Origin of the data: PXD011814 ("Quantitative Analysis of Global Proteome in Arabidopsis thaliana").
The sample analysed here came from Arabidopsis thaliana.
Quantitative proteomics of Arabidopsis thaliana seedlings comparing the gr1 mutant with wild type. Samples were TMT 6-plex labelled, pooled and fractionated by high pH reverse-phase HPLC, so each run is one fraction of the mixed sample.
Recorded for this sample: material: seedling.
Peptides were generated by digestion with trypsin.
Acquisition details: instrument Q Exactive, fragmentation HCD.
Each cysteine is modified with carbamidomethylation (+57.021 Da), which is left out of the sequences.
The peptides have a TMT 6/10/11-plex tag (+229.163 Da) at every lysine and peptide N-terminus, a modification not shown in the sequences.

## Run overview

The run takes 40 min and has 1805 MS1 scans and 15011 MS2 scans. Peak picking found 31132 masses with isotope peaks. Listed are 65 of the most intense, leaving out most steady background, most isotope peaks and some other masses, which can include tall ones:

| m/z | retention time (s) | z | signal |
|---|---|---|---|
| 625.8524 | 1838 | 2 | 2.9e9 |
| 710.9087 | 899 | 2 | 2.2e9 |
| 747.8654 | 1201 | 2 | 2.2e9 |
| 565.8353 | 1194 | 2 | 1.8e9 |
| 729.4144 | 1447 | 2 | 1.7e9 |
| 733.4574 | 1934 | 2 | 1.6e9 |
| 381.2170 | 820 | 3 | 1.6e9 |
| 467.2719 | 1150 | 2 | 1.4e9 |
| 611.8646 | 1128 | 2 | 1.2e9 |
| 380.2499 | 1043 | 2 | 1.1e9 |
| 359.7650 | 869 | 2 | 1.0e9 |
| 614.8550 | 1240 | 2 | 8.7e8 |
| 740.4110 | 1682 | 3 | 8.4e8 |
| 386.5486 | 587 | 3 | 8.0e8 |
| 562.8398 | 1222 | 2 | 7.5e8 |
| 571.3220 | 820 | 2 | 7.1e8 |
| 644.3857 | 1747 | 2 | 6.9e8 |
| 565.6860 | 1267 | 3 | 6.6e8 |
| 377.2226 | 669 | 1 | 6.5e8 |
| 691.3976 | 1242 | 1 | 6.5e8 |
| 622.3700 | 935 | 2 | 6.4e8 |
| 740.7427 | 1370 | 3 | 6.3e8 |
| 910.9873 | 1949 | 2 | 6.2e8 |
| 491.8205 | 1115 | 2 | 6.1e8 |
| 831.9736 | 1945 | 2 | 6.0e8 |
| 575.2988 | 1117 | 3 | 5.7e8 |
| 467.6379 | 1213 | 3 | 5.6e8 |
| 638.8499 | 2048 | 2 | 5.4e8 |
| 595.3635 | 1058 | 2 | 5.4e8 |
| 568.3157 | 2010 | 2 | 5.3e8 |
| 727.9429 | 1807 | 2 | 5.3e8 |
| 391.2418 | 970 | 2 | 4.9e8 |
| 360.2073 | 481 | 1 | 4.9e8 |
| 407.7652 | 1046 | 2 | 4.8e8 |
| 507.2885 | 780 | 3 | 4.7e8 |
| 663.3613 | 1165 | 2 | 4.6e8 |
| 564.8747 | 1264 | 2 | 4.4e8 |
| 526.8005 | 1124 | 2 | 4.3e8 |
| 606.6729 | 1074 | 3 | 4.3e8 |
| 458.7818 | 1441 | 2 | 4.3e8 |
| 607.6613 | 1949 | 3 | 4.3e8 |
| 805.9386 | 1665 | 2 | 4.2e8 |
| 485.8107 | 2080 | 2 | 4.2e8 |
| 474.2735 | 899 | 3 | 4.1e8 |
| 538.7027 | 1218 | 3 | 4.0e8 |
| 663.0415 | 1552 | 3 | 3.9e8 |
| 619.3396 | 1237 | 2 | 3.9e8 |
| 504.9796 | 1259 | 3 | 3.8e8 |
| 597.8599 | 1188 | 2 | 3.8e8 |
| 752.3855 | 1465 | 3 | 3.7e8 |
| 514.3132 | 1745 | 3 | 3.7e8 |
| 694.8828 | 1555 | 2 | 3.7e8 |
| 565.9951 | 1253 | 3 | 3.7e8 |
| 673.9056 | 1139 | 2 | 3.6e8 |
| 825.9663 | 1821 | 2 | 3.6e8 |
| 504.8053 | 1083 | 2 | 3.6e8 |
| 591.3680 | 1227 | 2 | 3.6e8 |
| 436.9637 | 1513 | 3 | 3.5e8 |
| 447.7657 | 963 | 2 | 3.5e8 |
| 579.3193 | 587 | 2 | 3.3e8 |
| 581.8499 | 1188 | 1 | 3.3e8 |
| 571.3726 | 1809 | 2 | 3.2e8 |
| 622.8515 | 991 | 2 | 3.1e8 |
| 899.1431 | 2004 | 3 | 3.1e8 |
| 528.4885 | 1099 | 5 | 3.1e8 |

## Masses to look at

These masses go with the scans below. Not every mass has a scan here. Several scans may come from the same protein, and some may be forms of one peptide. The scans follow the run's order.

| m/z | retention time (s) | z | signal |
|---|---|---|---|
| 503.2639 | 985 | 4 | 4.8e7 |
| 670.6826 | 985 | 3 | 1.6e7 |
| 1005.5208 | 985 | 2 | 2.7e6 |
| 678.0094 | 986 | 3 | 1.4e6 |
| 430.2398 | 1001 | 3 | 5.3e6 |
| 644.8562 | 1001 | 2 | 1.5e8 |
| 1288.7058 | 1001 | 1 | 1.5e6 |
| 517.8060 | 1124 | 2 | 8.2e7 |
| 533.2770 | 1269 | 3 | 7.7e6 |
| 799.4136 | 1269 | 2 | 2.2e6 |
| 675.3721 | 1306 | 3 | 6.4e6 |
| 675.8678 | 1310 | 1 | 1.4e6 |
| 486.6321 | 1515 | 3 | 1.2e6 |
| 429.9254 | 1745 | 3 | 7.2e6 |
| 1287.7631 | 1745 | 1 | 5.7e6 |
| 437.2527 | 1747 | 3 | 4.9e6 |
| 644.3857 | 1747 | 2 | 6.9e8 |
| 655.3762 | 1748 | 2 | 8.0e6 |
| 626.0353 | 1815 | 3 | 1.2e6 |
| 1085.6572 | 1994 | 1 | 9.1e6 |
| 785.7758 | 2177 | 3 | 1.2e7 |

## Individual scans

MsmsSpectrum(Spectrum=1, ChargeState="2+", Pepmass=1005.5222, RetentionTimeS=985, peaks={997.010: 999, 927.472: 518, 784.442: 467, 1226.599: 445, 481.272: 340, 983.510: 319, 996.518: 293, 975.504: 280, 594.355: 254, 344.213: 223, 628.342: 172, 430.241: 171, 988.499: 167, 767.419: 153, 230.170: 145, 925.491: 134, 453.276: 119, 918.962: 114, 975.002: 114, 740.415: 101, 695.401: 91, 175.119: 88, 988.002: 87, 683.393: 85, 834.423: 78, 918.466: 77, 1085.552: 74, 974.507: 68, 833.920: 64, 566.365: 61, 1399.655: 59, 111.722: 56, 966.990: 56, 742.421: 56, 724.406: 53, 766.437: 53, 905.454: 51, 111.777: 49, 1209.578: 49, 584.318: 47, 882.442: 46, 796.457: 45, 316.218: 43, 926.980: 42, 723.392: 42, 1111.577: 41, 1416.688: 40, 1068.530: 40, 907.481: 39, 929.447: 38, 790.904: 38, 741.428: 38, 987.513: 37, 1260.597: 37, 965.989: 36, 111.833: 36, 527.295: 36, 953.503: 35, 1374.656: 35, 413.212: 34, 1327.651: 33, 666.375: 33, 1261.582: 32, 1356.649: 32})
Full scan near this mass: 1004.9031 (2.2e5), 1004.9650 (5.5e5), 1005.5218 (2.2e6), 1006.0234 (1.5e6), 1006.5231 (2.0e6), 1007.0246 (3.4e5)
Peptide candidates:
1) NHITTEWDTPRPSAR [99%]
What each peak is: 997.010 -> p-NH3++; 784.442 -> y7; 1226.599 -> b8; 481.272 -> b2; 996.518 -> p-H2O++; 594.355 -> b3; 344.213 -> b1; 430.241 -> y4; 767.419 -> y7-NH3; 230.170 -> whole tag; 925.491 -> b6; 453.276 -> a2; 918.962 -> b14++ iso1; 695.401 -> b4; 175.119 -> y1; 683.393 -> y6; 834.423 -> y14++ iso1; 918.466 -> b14++; 1085.552 -> y9; 833.920 -> y14++; 566.365 -> a3; 1399.655 -> y12-NH3; 766.437 -> y7-H2O; 1209.578 -> b8-NH3; 882.442 -> y8-NH3; 796.457 -> b5; 316.218 -> a1; 1111.577 -> b7; 1416.688 -> y12; 1068.530 -> y9-NH3; 907.481 -> b6-H2O; 790.904 -> b11++; 413.212 -> y4-NH3; 1327.651 -> b9

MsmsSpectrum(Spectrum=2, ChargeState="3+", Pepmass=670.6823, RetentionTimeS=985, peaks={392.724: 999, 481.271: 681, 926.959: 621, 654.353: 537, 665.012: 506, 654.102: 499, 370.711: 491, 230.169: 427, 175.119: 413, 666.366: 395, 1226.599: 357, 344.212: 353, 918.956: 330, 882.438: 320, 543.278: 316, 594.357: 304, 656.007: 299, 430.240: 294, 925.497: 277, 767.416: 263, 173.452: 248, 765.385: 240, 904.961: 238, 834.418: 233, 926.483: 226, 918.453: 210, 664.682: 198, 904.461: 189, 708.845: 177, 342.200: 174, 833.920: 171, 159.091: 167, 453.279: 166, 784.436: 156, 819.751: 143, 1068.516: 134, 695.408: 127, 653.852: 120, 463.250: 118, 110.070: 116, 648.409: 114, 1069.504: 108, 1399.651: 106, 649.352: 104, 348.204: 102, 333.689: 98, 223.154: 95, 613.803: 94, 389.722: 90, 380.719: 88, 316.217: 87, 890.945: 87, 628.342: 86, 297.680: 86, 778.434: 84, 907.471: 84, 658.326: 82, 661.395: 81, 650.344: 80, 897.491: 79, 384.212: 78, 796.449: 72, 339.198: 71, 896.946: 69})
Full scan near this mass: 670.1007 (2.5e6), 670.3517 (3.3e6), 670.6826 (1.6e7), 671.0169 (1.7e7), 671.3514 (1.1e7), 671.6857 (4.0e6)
The same neutral mass as scan 1, at another charge and at about the same time. The peaks in common include that scan's b4, b5, b6, b8, y1, y4, y7 and y14++.
Peptide candidates:
1) NHITTEWDTPRPSAR [99%]
What each peak is: 392.724 -> y7++; 481.271 -> b2; 665.012 -> p-NH3+++; 230.169 -> whole tag; 175.119 -> y1; 666.366 -> y6-NH3; 1226.599 -> b8; 344.212 -> b1; 882.438 -> y8-NH3; 543.278 -> y9++; 594.357 -> b3; 430.240 -> y4; 925.497 -> b6; 767.416 -> y7-NH3; 765.385 -> y13++; 834.418 -> y14++ iso1; 664.682 -> p-H2O+++; 708.845 -> y12++; 342.200 -> y6++; 833.920 -> y14++; 159.091 -> immonium W; 453.279 -> a2; 784.436 -> y7; 1068.516 -> y9-NH3; 695.408 -> b4; 463.250 -> b6++; 110.070 -> immonium H; 1399.651 -> y12-NH3; 348.204 -> b4++; 333.689 -> y6-NH3++; 613.803 -> b8++; 389.722 -> b5-H2O++; 316.217 -> a1; 297.680 -> b3++; 778.434 -> b5-H2O; 658.326 -> y11++; 384.212 -> y7-NH3++; 796.449 -> b5; 339.198 -> b4-H2O++

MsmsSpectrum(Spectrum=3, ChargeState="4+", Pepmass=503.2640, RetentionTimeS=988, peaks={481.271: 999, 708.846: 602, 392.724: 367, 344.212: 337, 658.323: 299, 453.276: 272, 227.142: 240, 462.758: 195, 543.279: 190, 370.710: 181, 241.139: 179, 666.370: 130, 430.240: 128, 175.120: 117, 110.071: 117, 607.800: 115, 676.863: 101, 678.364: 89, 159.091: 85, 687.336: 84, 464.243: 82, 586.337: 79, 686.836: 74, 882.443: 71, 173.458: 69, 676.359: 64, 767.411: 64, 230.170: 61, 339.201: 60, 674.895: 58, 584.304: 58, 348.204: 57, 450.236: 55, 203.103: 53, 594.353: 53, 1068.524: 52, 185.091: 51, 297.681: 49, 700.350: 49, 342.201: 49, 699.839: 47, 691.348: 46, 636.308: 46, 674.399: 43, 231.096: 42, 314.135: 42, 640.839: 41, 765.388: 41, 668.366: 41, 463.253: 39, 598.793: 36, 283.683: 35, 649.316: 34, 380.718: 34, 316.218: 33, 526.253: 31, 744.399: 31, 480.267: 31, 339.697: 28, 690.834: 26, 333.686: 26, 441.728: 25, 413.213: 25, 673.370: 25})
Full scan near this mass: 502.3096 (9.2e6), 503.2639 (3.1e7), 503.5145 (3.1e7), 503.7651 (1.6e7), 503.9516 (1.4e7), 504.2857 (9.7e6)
The same neutral mass as scan 2, at another charge and at about the same time. The peaks in common include scan 2's y1, y4, y6++, y7++, y9++, y11++, y12++ and y13++.
Peptide candidates:
1) NHITTEWDTPRPSAR [99%]
What each peak is: 481.271 -> b2; 708.846 -> y12++; 392.724 -> y7++; 344.212 -> b1; 658.323 -> y11++; 453.276 -> a2; 543.279 -> y9++; 241.139 -> b2++; 666.370 -> y6-NH3; 430.240 -> y4; 175.120 -> y1; 110.071 -> immonium H; 607.800 -> y10++; 159.091 -> immonium W; 464.243 -> b2-NH3; 586.337 -> y5; 882.443 -> y8-NH3; 767.411 -> y7-NH3; 230.170 -> whole tag; 339.201 -> b4-H2O++; 348.204 -> b4++; 450.236 -> y8++; 203.103 -> internal TT; 594.353 -> b3; 1068.524 -> y9-NH3; 185.091 -> internal PS; 297.681 -> b3++; 342.201 -> y6++; 699.839 -> y12-H2O++; 231.096 -> internal TE; 314.135 -> internal DTP; 765.388 -> y13++; 463.253 -> b6++; 598.793 -> y10-H2O++; 649.316 -> y11-H2O++; 316.218 -> a1; 339.697 -> b4-NH3++; 333.686 -> y6-NH3++; 441.728 -> y8-NH3++; 413.213 -> y4-NH3

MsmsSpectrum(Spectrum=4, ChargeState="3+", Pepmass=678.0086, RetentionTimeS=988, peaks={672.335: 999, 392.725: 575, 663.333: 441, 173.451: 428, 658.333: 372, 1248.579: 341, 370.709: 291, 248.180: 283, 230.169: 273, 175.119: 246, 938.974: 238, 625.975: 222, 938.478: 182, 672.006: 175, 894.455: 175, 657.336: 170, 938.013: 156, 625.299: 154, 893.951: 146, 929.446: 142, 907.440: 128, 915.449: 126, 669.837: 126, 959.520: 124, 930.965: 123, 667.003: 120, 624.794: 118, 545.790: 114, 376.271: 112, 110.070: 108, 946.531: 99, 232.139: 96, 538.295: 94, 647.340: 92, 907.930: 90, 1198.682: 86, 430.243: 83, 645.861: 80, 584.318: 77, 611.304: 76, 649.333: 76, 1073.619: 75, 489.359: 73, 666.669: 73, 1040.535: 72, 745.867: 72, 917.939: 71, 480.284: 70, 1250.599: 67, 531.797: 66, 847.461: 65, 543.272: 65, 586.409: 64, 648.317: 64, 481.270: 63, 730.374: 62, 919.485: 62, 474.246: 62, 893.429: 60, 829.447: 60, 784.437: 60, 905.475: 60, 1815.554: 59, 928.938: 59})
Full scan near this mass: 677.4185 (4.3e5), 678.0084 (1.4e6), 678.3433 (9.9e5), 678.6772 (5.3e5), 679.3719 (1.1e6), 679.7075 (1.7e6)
Peptide candidates: unidentified

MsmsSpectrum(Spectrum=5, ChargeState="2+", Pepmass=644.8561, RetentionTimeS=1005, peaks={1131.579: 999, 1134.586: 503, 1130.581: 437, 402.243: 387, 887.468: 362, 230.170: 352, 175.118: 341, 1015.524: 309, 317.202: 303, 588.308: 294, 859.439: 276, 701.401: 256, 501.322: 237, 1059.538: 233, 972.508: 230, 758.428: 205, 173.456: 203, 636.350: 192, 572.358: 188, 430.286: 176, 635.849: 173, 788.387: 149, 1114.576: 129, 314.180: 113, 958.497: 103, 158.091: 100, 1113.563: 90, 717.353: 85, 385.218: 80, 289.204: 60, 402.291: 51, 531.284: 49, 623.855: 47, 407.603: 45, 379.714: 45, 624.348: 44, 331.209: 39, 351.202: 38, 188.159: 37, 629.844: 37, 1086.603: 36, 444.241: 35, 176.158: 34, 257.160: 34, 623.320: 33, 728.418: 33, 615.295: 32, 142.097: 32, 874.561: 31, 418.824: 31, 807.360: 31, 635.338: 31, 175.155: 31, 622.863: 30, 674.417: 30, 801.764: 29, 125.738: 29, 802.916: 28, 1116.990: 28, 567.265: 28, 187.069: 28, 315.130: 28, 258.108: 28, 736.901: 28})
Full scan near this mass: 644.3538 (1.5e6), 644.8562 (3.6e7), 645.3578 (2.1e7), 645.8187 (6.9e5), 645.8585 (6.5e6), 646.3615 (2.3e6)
Peptide candidates:
1) SLAAEGEAGVR [99%]
What each peak is: 402.243 -> y4; 887.468 -> b7; 230.170 -> whole tag; 175.118 -> y1; 1015.524 -> b9; 317.202 -> b1; 588.308 -> y6; 701.401 -> b5; 501.322 -> b3; 972.508 -> y10; 758.428 -> b6; 636.350 -> p-NH3++; 572.358 -> b4; 430.286 -> b2; 635.849 -> p-H2O++; 788.387 -> y8; 1114.576 -> b10; 314.180 -> y3-NH3; 958.497 -> b8; 158.091 -> y1-NH3; 717.353 -> y7; 385.218 -> y4-NH3; 289.204 -> a1; 402.291 -> a2; 531.284 -> y5; 331.209 -> y3; 257.160 -> y2-NH3; 187.069 -> internal EG; 315.130 -> internal GEAG; 258.108 -> internal AEG

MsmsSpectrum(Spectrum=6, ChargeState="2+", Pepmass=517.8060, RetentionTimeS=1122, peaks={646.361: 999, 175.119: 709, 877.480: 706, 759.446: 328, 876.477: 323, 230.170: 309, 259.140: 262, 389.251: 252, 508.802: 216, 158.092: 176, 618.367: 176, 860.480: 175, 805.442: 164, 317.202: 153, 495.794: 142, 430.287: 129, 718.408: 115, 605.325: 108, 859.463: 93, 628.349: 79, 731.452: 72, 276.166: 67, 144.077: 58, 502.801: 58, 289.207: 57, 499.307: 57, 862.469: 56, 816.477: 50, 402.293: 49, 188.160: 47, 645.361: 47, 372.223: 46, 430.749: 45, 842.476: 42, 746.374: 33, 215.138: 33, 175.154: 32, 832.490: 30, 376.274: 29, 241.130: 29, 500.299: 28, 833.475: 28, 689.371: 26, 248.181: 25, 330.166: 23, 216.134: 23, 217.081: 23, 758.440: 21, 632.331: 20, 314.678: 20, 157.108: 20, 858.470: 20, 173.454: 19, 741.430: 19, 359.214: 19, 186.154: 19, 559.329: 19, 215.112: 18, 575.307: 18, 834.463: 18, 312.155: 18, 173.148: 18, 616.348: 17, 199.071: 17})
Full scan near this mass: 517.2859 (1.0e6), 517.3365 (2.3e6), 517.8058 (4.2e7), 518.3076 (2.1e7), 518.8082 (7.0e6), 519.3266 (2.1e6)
Peptide candidates:
1) SLSEITR [40%]
2) SISEITR [25%]
What each peak is, taking the likeliest candidate: 646.361 -> b4; 175.119 -> y1; 759.446 -> b5; 230.170 -> whole tag; 259.140 -> y2-NH3; 389.251 -> y3; 508.802 -> p-H2O++; 158.092 -> y1-NH3; 618.367 -> a4; 317.202 -> b1; 430.287 -> b2; 718.408 -> y6; 605.325 -> y5; 628.349 -> b4-H2O; 731.452 -> a5; 276.166 -> y2; 289.207 -> a1; 499.307 -> b3-H2O; 402.293 -> a2; 372.223 -> y3-NH3; 842.476 -> b6-H2O; 215.138 -> internal IT; 330.166 -> internal LSE; 217.081 -> internal SE; 157.108 -> y1-H2O; 741.430 -> b5-H2O; 312.155 -> internal LSE-H2O; 199.071 -> internal SE-H2O

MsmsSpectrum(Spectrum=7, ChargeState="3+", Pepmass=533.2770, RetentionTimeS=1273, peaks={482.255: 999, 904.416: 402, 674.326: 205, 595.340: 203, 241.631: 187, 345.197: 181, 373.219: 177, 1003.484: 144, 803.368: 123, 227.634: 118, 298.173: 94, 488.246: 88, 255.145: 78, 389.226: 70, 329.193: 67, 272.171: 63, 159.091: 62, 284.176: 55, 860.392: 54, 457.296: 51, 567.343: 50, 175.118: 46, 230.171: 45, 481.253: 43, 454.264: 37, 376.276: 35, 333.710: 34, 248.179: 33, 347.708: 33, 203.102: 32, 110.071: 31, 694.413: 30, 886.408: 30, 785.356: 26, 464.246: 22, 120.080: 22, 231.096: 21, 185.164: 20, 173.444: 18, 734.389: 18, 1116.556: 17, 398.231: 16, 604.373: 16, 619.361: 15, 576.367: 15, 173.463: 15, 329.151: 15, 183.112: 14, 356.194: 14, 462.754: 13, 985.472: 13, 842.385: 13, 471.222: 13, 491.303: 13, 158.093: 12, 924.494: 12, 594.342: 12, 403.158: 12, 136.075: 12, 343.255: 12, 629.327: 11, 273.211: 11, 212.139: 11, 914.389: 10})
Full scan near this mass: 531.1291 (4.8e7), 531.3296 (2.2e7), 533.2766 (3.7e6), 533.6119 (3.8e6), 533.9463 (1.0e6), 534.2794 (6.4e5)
Peptide candidates:
1) N(+0.98)HIVTEWDTPR [99%]
What each peak is: 482.255 -> b2; 904.416 -> y7; 674.326 -> y5; 595.340 -> b3; 241.631 -> b2++; 345.197 -> b1; 373.219 -> y3; 1003.484 -> y8; 803.368 -> y6; 298.173 -> b3++; 488.246 -> y4; 255.145 -> y2-NH3; 389.226 -> b5-H2O++; 272.171 -> y2; 159.091 -> immonium W; 567.343 -> a3; 175.118 -> y1; 230.171 -> whole tag; 454.264 -> a2; 347.708 -> b4++; 203.102 -> internal TE-CO; 110.071 -> immonium H; 694.413 -> b4; 886.408 -> y7-H2O; 785.356 -> y6-H2O; 464.246 -> b2-H2O; 231.096 -> internal TE; 398.231 -> b5++; 329.151 -> y5-NH3++; 356.194 -> y3-NH3; 462.754 -> b6++; 985.472 -> y8-H2O; 471.222 -> y4-NH3; 158.093 -> y1-NH3; 924.494 -> b6; 403.158 -> internal WDT

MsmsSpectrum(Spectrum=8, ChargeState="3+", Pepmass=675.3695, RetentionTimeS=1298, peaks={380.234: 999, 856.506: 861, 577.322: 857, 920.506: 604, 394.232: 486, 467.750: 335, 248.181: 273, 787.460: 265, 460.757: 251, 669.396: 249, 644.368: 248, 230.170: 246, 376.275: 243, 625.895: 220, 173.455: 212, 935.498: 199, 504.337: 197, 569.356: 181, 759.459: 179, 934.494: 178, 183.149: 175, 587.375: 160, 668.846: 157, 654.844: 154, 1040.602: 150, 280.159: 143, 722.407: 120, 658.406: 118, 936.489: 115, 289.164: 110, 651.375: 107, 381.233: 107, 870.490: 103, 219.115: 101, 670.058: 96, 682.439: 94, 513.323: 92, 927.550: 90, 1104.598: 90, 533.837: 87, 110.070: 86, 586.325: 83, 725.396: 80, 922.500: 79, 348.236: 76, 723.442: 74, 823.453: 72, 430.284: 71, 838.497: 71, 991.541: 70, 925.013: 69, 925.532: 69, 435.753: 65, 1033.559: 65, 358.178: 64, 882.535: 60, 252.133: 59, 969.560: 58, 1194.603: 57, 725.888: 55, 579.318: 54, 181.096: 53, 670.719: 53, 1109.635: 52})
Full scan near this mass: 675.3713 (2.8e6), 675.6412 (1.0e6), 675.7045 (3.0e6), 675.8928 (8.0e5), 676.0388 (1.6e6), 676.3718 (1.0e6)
Peptide candidates:
1) ISM(+31.99)PIMVAPTAM(+15.99)QK [55%]
2) ISMPIM(+31.99)VAPTAM(+15.99)QK [35%]
What each peak is, taking the likeliest candidate: 856.506 -> y6-CH4SO; 920.506 -> y6; 460.757 -> y6++; 230.170 -> whole tag; 376.275 -> y1; 935.498 -> b6 iso1; 504.337 -> y2; 759.459 -> y5-CH4SO; 934.494 -> b6; 587.375 -> y3-CH4SO; 722.407 -> y4; 658.406 -> y4-CH4SO; 651.375 -> y3; 927.550 -> y7-CH4SO; 1104.598 -> b8; 823.453 -> y5; 430.284 -> b2; 991.541 -> y7; 1033.559 -> b7

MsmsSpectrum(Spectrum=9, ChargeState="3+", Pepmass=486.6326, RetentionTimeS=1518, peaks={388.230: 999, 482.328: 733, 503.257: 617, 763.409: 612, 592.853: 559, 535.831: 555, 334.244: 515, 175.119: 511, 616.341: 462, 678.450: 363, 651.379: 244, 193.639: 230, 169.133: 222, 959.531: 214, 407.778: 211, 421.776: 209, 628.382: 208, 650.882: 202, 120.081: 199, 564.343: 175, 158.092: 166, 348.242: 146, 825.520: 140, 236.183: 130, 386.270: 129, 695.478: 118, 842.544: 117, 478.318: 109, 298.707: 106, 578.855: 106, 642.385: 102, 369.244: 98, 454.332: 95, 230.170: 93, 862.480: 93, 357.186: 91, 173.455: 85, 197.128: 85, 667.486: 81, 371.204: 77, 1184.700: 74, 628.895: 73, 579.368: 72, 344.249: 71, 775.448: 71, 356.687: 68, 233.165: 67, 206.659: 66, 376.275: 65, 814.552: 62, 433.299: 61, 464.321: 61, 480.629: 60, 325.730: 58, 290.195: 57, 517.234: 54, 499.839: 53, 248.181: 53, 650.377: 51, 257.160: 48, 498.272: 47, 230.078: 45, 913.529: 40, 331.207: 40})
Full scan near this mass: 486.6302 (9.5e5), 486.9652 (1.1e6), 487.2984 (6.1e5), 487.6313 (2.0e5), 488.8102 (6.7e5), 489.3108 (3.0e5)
Peptide candidates:
1) RIPVFLDGGVR [99%]
What each peak is: 388.230 -> y4; 482.328 -> b2-NH3; 503.257 -> y5; 763.409 -> y7; 592.853 -> b9++; 535.831 -> b7++; 175.119 -> y1; 616.341 -> y6; 678.450 -> b4-NH3; 193.639 -> b1++; 169.133 -> internal PV-CO; 959.531 -> y9; 421.776 -> b5++; 120.081 -> immonium F; 564.343 -> b8++; 158.092 -> y1-NH3; 348.242 -> b4++; 825.520 -> b5-NH3; 386.270 -> b1; 695.478 -> b4; 842.544 -> b5; 478.318 -> b6++; 298.707 -> b3++; 642.385 -> b10++; 230.170 -> whole tag; 862.480 -> y8; 197.128 -> internal PV; 667.486 -> a4; 371.204 -> y4-NH3; 1184.700 -> b9; 814.552 -> a5; 480.629 -> p-H2O+++; 290.195 -> b3-NH3++; 257.160 -> y2-NH3; 230.078 -> internal DGG; 331.207 -> y3

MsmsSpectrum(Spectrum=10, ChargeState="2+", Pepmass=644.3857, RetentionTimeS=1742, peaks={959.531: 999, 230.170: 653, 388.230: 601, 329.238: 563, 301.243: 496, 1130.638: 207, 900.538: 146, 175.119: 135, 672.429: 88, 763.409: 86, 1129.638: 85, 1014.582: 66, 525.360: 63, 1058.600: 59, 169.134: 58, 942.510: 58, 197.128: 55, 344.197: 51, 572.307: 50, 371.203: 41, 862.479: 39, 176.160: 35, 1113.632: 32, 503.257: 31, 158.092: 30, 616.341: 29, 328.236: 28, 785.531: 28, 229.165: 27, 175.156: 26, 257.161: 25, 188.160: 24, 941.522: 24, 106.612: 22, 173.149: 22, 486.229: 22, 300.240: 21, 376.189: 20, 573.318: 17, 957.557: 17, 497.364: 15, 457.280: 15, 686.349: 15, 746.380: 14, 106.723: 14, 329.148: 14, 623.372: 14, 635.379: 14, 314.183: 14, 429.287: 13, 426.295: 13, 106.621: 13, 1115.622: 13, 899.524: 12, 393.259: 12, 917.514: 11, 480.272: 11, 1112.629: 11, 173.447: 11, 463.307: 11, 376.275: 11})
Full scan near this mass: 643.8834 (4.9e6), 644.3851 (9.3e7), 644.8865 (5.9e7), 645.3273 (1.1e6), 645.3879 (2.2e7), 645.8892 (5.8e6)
Peptide candidates:
1) VPVFLDGGVR [99%]
What each peak is: 959.531 -> y9; 230.170 -> whole tag; 388.230 -> y4; 329.238 -> b1; 301.243 -> a1; 900.538 -> b6; 175.119 -> y1; 672.429 -> b4; 763.409 -> y7; 1014.582 -> b8; 525.360 -> b3; 169.134 -> internal PV-CO; 942.510 -> y9-NH3; 197.128 -> internal PV; 344.197 -> internal PVF; 572.307 -> internal PVFLD; 371.203 -> y4-NH3; 862.479 -> y8; 503.257 -> y5; 158.092 -> y1-NH3; 616.341 -> y6; 257.161 -> y2-NH3; 941.522 -> y9-H2O; 486.229 -> y5-NH3; 376.189 -> internal FLD; 957.557 -> b7; 497.364 -> a3; 457.280 -> internal PVFL; 746.380 -> y7-NH3; 329.148 -> internal DGGV; 635.379 -> p-H2O++; 314.183 -> y3-NH3; 426.295 -> b2; 480.272 -> y9++

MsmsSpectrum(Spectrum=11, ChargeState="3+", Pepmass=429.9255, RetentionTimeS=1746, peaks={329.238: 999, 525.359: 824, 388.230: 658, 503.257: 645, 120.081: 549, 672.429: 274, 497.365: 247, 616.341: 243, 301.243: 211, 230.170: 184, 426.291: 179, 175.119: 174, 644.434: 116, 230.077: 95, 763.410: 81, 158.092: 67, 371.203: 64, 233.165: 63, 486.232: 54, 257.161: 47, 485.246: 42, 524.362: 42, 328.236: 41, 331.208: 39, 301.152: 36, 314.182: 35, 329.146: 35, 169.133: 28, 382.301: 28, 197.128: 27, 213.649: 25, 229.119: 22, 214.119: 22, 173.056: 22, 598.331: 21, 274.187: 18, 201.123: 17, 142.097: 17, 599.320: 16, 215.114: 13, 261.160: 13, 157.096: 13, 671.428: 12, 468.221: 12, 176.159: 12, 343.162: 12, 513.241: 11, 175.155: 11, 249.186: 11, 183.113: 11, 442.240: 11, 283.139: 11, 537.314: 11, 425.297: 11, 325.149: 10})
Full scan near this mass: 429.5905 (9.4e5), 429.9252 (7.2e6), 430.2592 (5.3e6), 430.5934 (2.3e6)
Same neutral mass as scan 10, at another charge and at about the same time. Recurring here: that scan's b2, b3, b4, y1, y4, y5, y6 and y7.
Peptide candidates:
1) VPVFLDGGVR [99%]
What each peak is: 329.238 -> b1; 525.359 -> b3; 388.230 -> y4; 503.257 -> y5; 120.081 -> immonium F; 672.429 -> b4; 497.365 -> a3; 616.341 -> y6; 301.243 -> a1; 230.170 -> whole tag; 426.291 -> b2; 175.119 -> y1; 644.434 -> a4; 230.077 -> internal DGG; 763.410 -> y7; 158.092 -> y1-NH3; 371.203 -> y4-NH3; 233.165 -> internal FL-CO; 486.232 -> y5-NH3; 257.161 -> y2-NH3; 485.246 -> y5-H2O; 331.208 -> y3; 314.182 -> y3-NH3; 329.146 -> internal DGGV; 169.133 -> internal PV-CO; 197.128 -> internal PV; 229.119 -> internal LD; 214.119 -> internal GGV; 173.056 -> internal DG; 598.331 -> y6-H2O; 274.187 -> y2; 201.123 -> internal LD-CO; 599.320 -> y6-NH3; 261.160 -> internal FL; 157.096 -> internal GV; 343.162 -> internal LDGG

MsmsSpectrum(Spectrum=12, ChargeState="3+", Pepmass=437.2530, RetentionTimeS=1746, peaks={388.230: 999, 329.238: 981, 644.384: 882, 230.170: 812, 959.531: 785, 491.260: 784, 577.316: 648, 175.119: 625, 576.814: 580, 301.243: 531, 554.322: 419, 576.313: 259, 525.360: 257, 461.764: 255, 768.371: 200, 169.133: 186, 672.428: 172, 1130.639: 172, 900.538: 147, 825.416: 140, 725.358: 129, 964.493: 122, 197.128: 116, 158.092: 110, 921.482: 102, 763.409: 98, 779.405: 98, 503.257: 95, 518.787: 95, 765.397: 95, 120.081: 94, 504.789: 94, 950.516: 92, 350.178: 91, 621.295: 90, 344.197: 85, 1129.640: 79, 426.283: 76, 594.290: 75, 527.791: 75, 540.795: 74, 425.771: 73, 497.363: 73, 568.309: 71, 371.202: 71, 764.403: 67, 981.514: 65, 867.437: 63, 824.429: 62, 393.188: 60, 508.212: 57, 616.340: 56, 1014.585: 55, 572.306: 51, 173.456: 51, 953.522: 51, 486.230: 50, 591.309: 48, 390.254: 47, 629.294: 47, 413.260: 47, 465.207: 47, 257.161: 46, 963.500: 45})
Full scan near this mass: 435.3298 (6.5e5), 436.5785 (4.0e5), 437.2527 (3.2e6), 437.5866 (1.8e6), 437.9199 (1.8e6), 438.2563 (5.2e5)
Compared with scan 10, this peptide measures about 21.98 Da heavier. Recurring here: scan 10's b1, b3, b4, y1 and y4. Moved by the same mass, divided by the ion's charge: scan 10's y9 to 981.514, y9++ to 491.260.
Peptide candidates:
1) VPVFLDGGVR with a sodium ion in place of a proton (+21.982 Da); the site is not settled [90%]
What each peak is: 388.230 -> y4; 329.238 -> b1; 230.170 -> whole tag; 491.260 -> y9++; 175.119 -> y1; 301.243 -> a1; 525.360 -> b3; 768.371 -> y7-NH3; 169.133 -> internal PV-CO; 672.428 -> b4; 964.493 -> y9-NH3; 197.128 -> internal PV; 158.092 -> y1-NH3; 120.081 -> immonium F; 621.295 -> y6-NH3; 344.197 -> internal PVF; 594.290 -> internal PVFLD(+21.98); 497.363 -> a3; 371.202 -> y4-NH3; 981.514 -> y9; 867.437 -> y8-NH3; 508.212 -> y5-NH3; 257.161 -> y2-NH3; 963.500 -> y9-H2O

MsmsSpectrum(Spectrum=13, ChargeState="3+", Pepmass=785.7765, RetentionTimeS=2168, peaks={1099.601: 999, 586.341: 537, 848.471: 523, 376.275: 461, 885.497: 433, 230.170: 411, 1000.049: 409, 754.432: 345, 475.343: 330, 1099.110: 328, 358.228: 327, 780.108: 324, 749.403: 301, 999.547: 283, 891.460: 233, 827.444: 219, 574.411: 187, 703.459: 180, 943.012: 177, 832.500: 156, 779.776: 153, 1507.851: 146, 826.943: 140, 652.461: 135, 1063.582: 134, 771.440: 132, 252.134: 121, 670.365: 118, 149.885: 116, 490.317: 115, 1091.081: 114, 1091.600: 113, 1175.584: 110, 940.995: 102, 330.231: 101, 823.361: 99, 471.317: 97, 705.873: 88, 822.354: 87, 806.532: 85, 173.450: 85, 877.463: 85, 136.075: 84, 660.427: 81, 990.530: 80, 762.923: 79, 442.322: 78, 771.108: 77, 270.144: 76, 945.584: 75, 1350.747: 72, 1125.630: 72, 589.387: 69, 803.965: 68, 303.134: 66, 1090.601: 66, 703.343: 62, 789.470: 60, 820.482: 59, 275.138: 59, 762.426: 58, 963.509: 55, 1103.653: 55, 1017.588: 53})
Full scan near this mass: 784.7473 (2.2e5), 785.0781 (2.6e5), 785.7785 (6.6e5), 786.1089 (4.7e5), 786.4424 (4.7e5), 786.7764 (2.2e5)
Peptide candidates: not identified

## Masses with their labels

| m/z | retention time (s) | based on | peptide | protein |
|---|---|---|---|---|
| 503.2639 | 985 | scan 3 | NHITTEWDTPRPSAR | (S)-2-hydroxy-acid oxidase (A0A7G2EKV9) |
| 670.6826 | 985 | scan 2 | NHITTEWDTPRPSAR | (S)-2-hydroxy-acid oxidase (A0A7G2EKV9) |
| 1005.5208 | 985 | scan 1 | NHITTEWDTPRPSAR | (S)-2-hydroxy-acid oxidase (A0A7G2EKV9) |
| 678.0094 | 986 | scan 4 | unassigned | - |
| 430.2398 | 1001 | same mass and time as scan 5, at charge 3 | SLAAEGEAGVR | (S)-2-hydroxy-acid oxidase (A0A7G2EKV9) |
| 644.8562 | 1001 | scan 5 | SLAAEGEAGVR | (S)-2-hydroxy-acid oxidase (A0A7G2EKV9) |
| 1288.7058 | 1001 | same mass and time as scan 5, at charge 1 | SLAAEGEAGVR | (S)-2-hydroxy-acid oxidase (A0A7G2EKV9) |
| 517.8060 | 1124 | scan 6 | SLSEITR (only a guess) | (S)-2-hydroxy-acid oxidase (A0A7G2EKV9), if the peptide is right |
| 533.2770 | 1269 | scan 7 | N(+0.98)HIVTEWDTPR | (S)-2-hydroxy-acid oxidase (A0A7G2EKV9) |
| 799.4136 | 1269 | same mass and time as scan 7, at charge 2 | N(+0.98)HIVTEWDTPR | (S)-2-hydroxy-acid oxidase (A0A7G2EKV9) |
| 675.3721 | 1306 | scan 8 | ISM(+31.99)PIMVAPTAM(+15.99)QK (site uncertain) | (S)-2-hydroxy-acid oxidase (A0A7G2EKV9) |
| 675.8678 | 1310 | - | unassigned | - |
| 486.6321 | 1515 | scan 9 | RIPVFLDGGVR | (S)-2-hydroxy-acid oxidase (A0A7G2EKV9) (or a close relative) |
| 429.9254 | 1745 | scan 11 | VPVFLDGGVR | (S)-2-hydroxy-acid oxidase (A0A7G2EKV9) |
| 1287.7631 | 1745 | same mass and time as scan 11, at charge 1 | VPVFLDGGVR | (S)-2-hydroxy-acid oxidase (A0A7G2EKV9) |
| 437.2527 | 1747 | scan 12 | VPVFLDGGVR with a sodium ion in place of a proton (+21.982 Da) (unlocalised) | (S)-2-hydroxy-acid oxidase (A0A7G2EKV9) |
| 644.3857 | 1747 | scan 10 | VPVFLDGGVR | (S)-2-hydroxy-acid oxidase (A0A7G2EKV9) |
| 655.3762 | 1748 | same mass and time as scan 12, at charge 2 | VPVFLDGGVR with a sodium ion in place of a proton (+21.982 Da) (unlocalised) | (S)-2-hydroxy-acid oxidase (A0A7G2EKV9) |
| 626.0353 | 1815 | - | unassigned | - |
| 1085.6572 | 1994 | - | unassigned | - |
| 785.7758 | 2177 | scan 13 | unassigned | - |

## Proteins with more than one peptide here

- Scans 1, 2, 3, 5, 7, 8, 9, 10, 11 and 12: 6 peptides of (S)-2-hydroxy-acid oxidase (AT9943_LOCUS11023, A0A7G2EKV9). These scans cover residues 280-289, 352-362, 446-459, 656-666, 691-701 and 729-743 of its 744 residues. 1 of the peptides could also come from a close relative. Scan 6 may belong here too.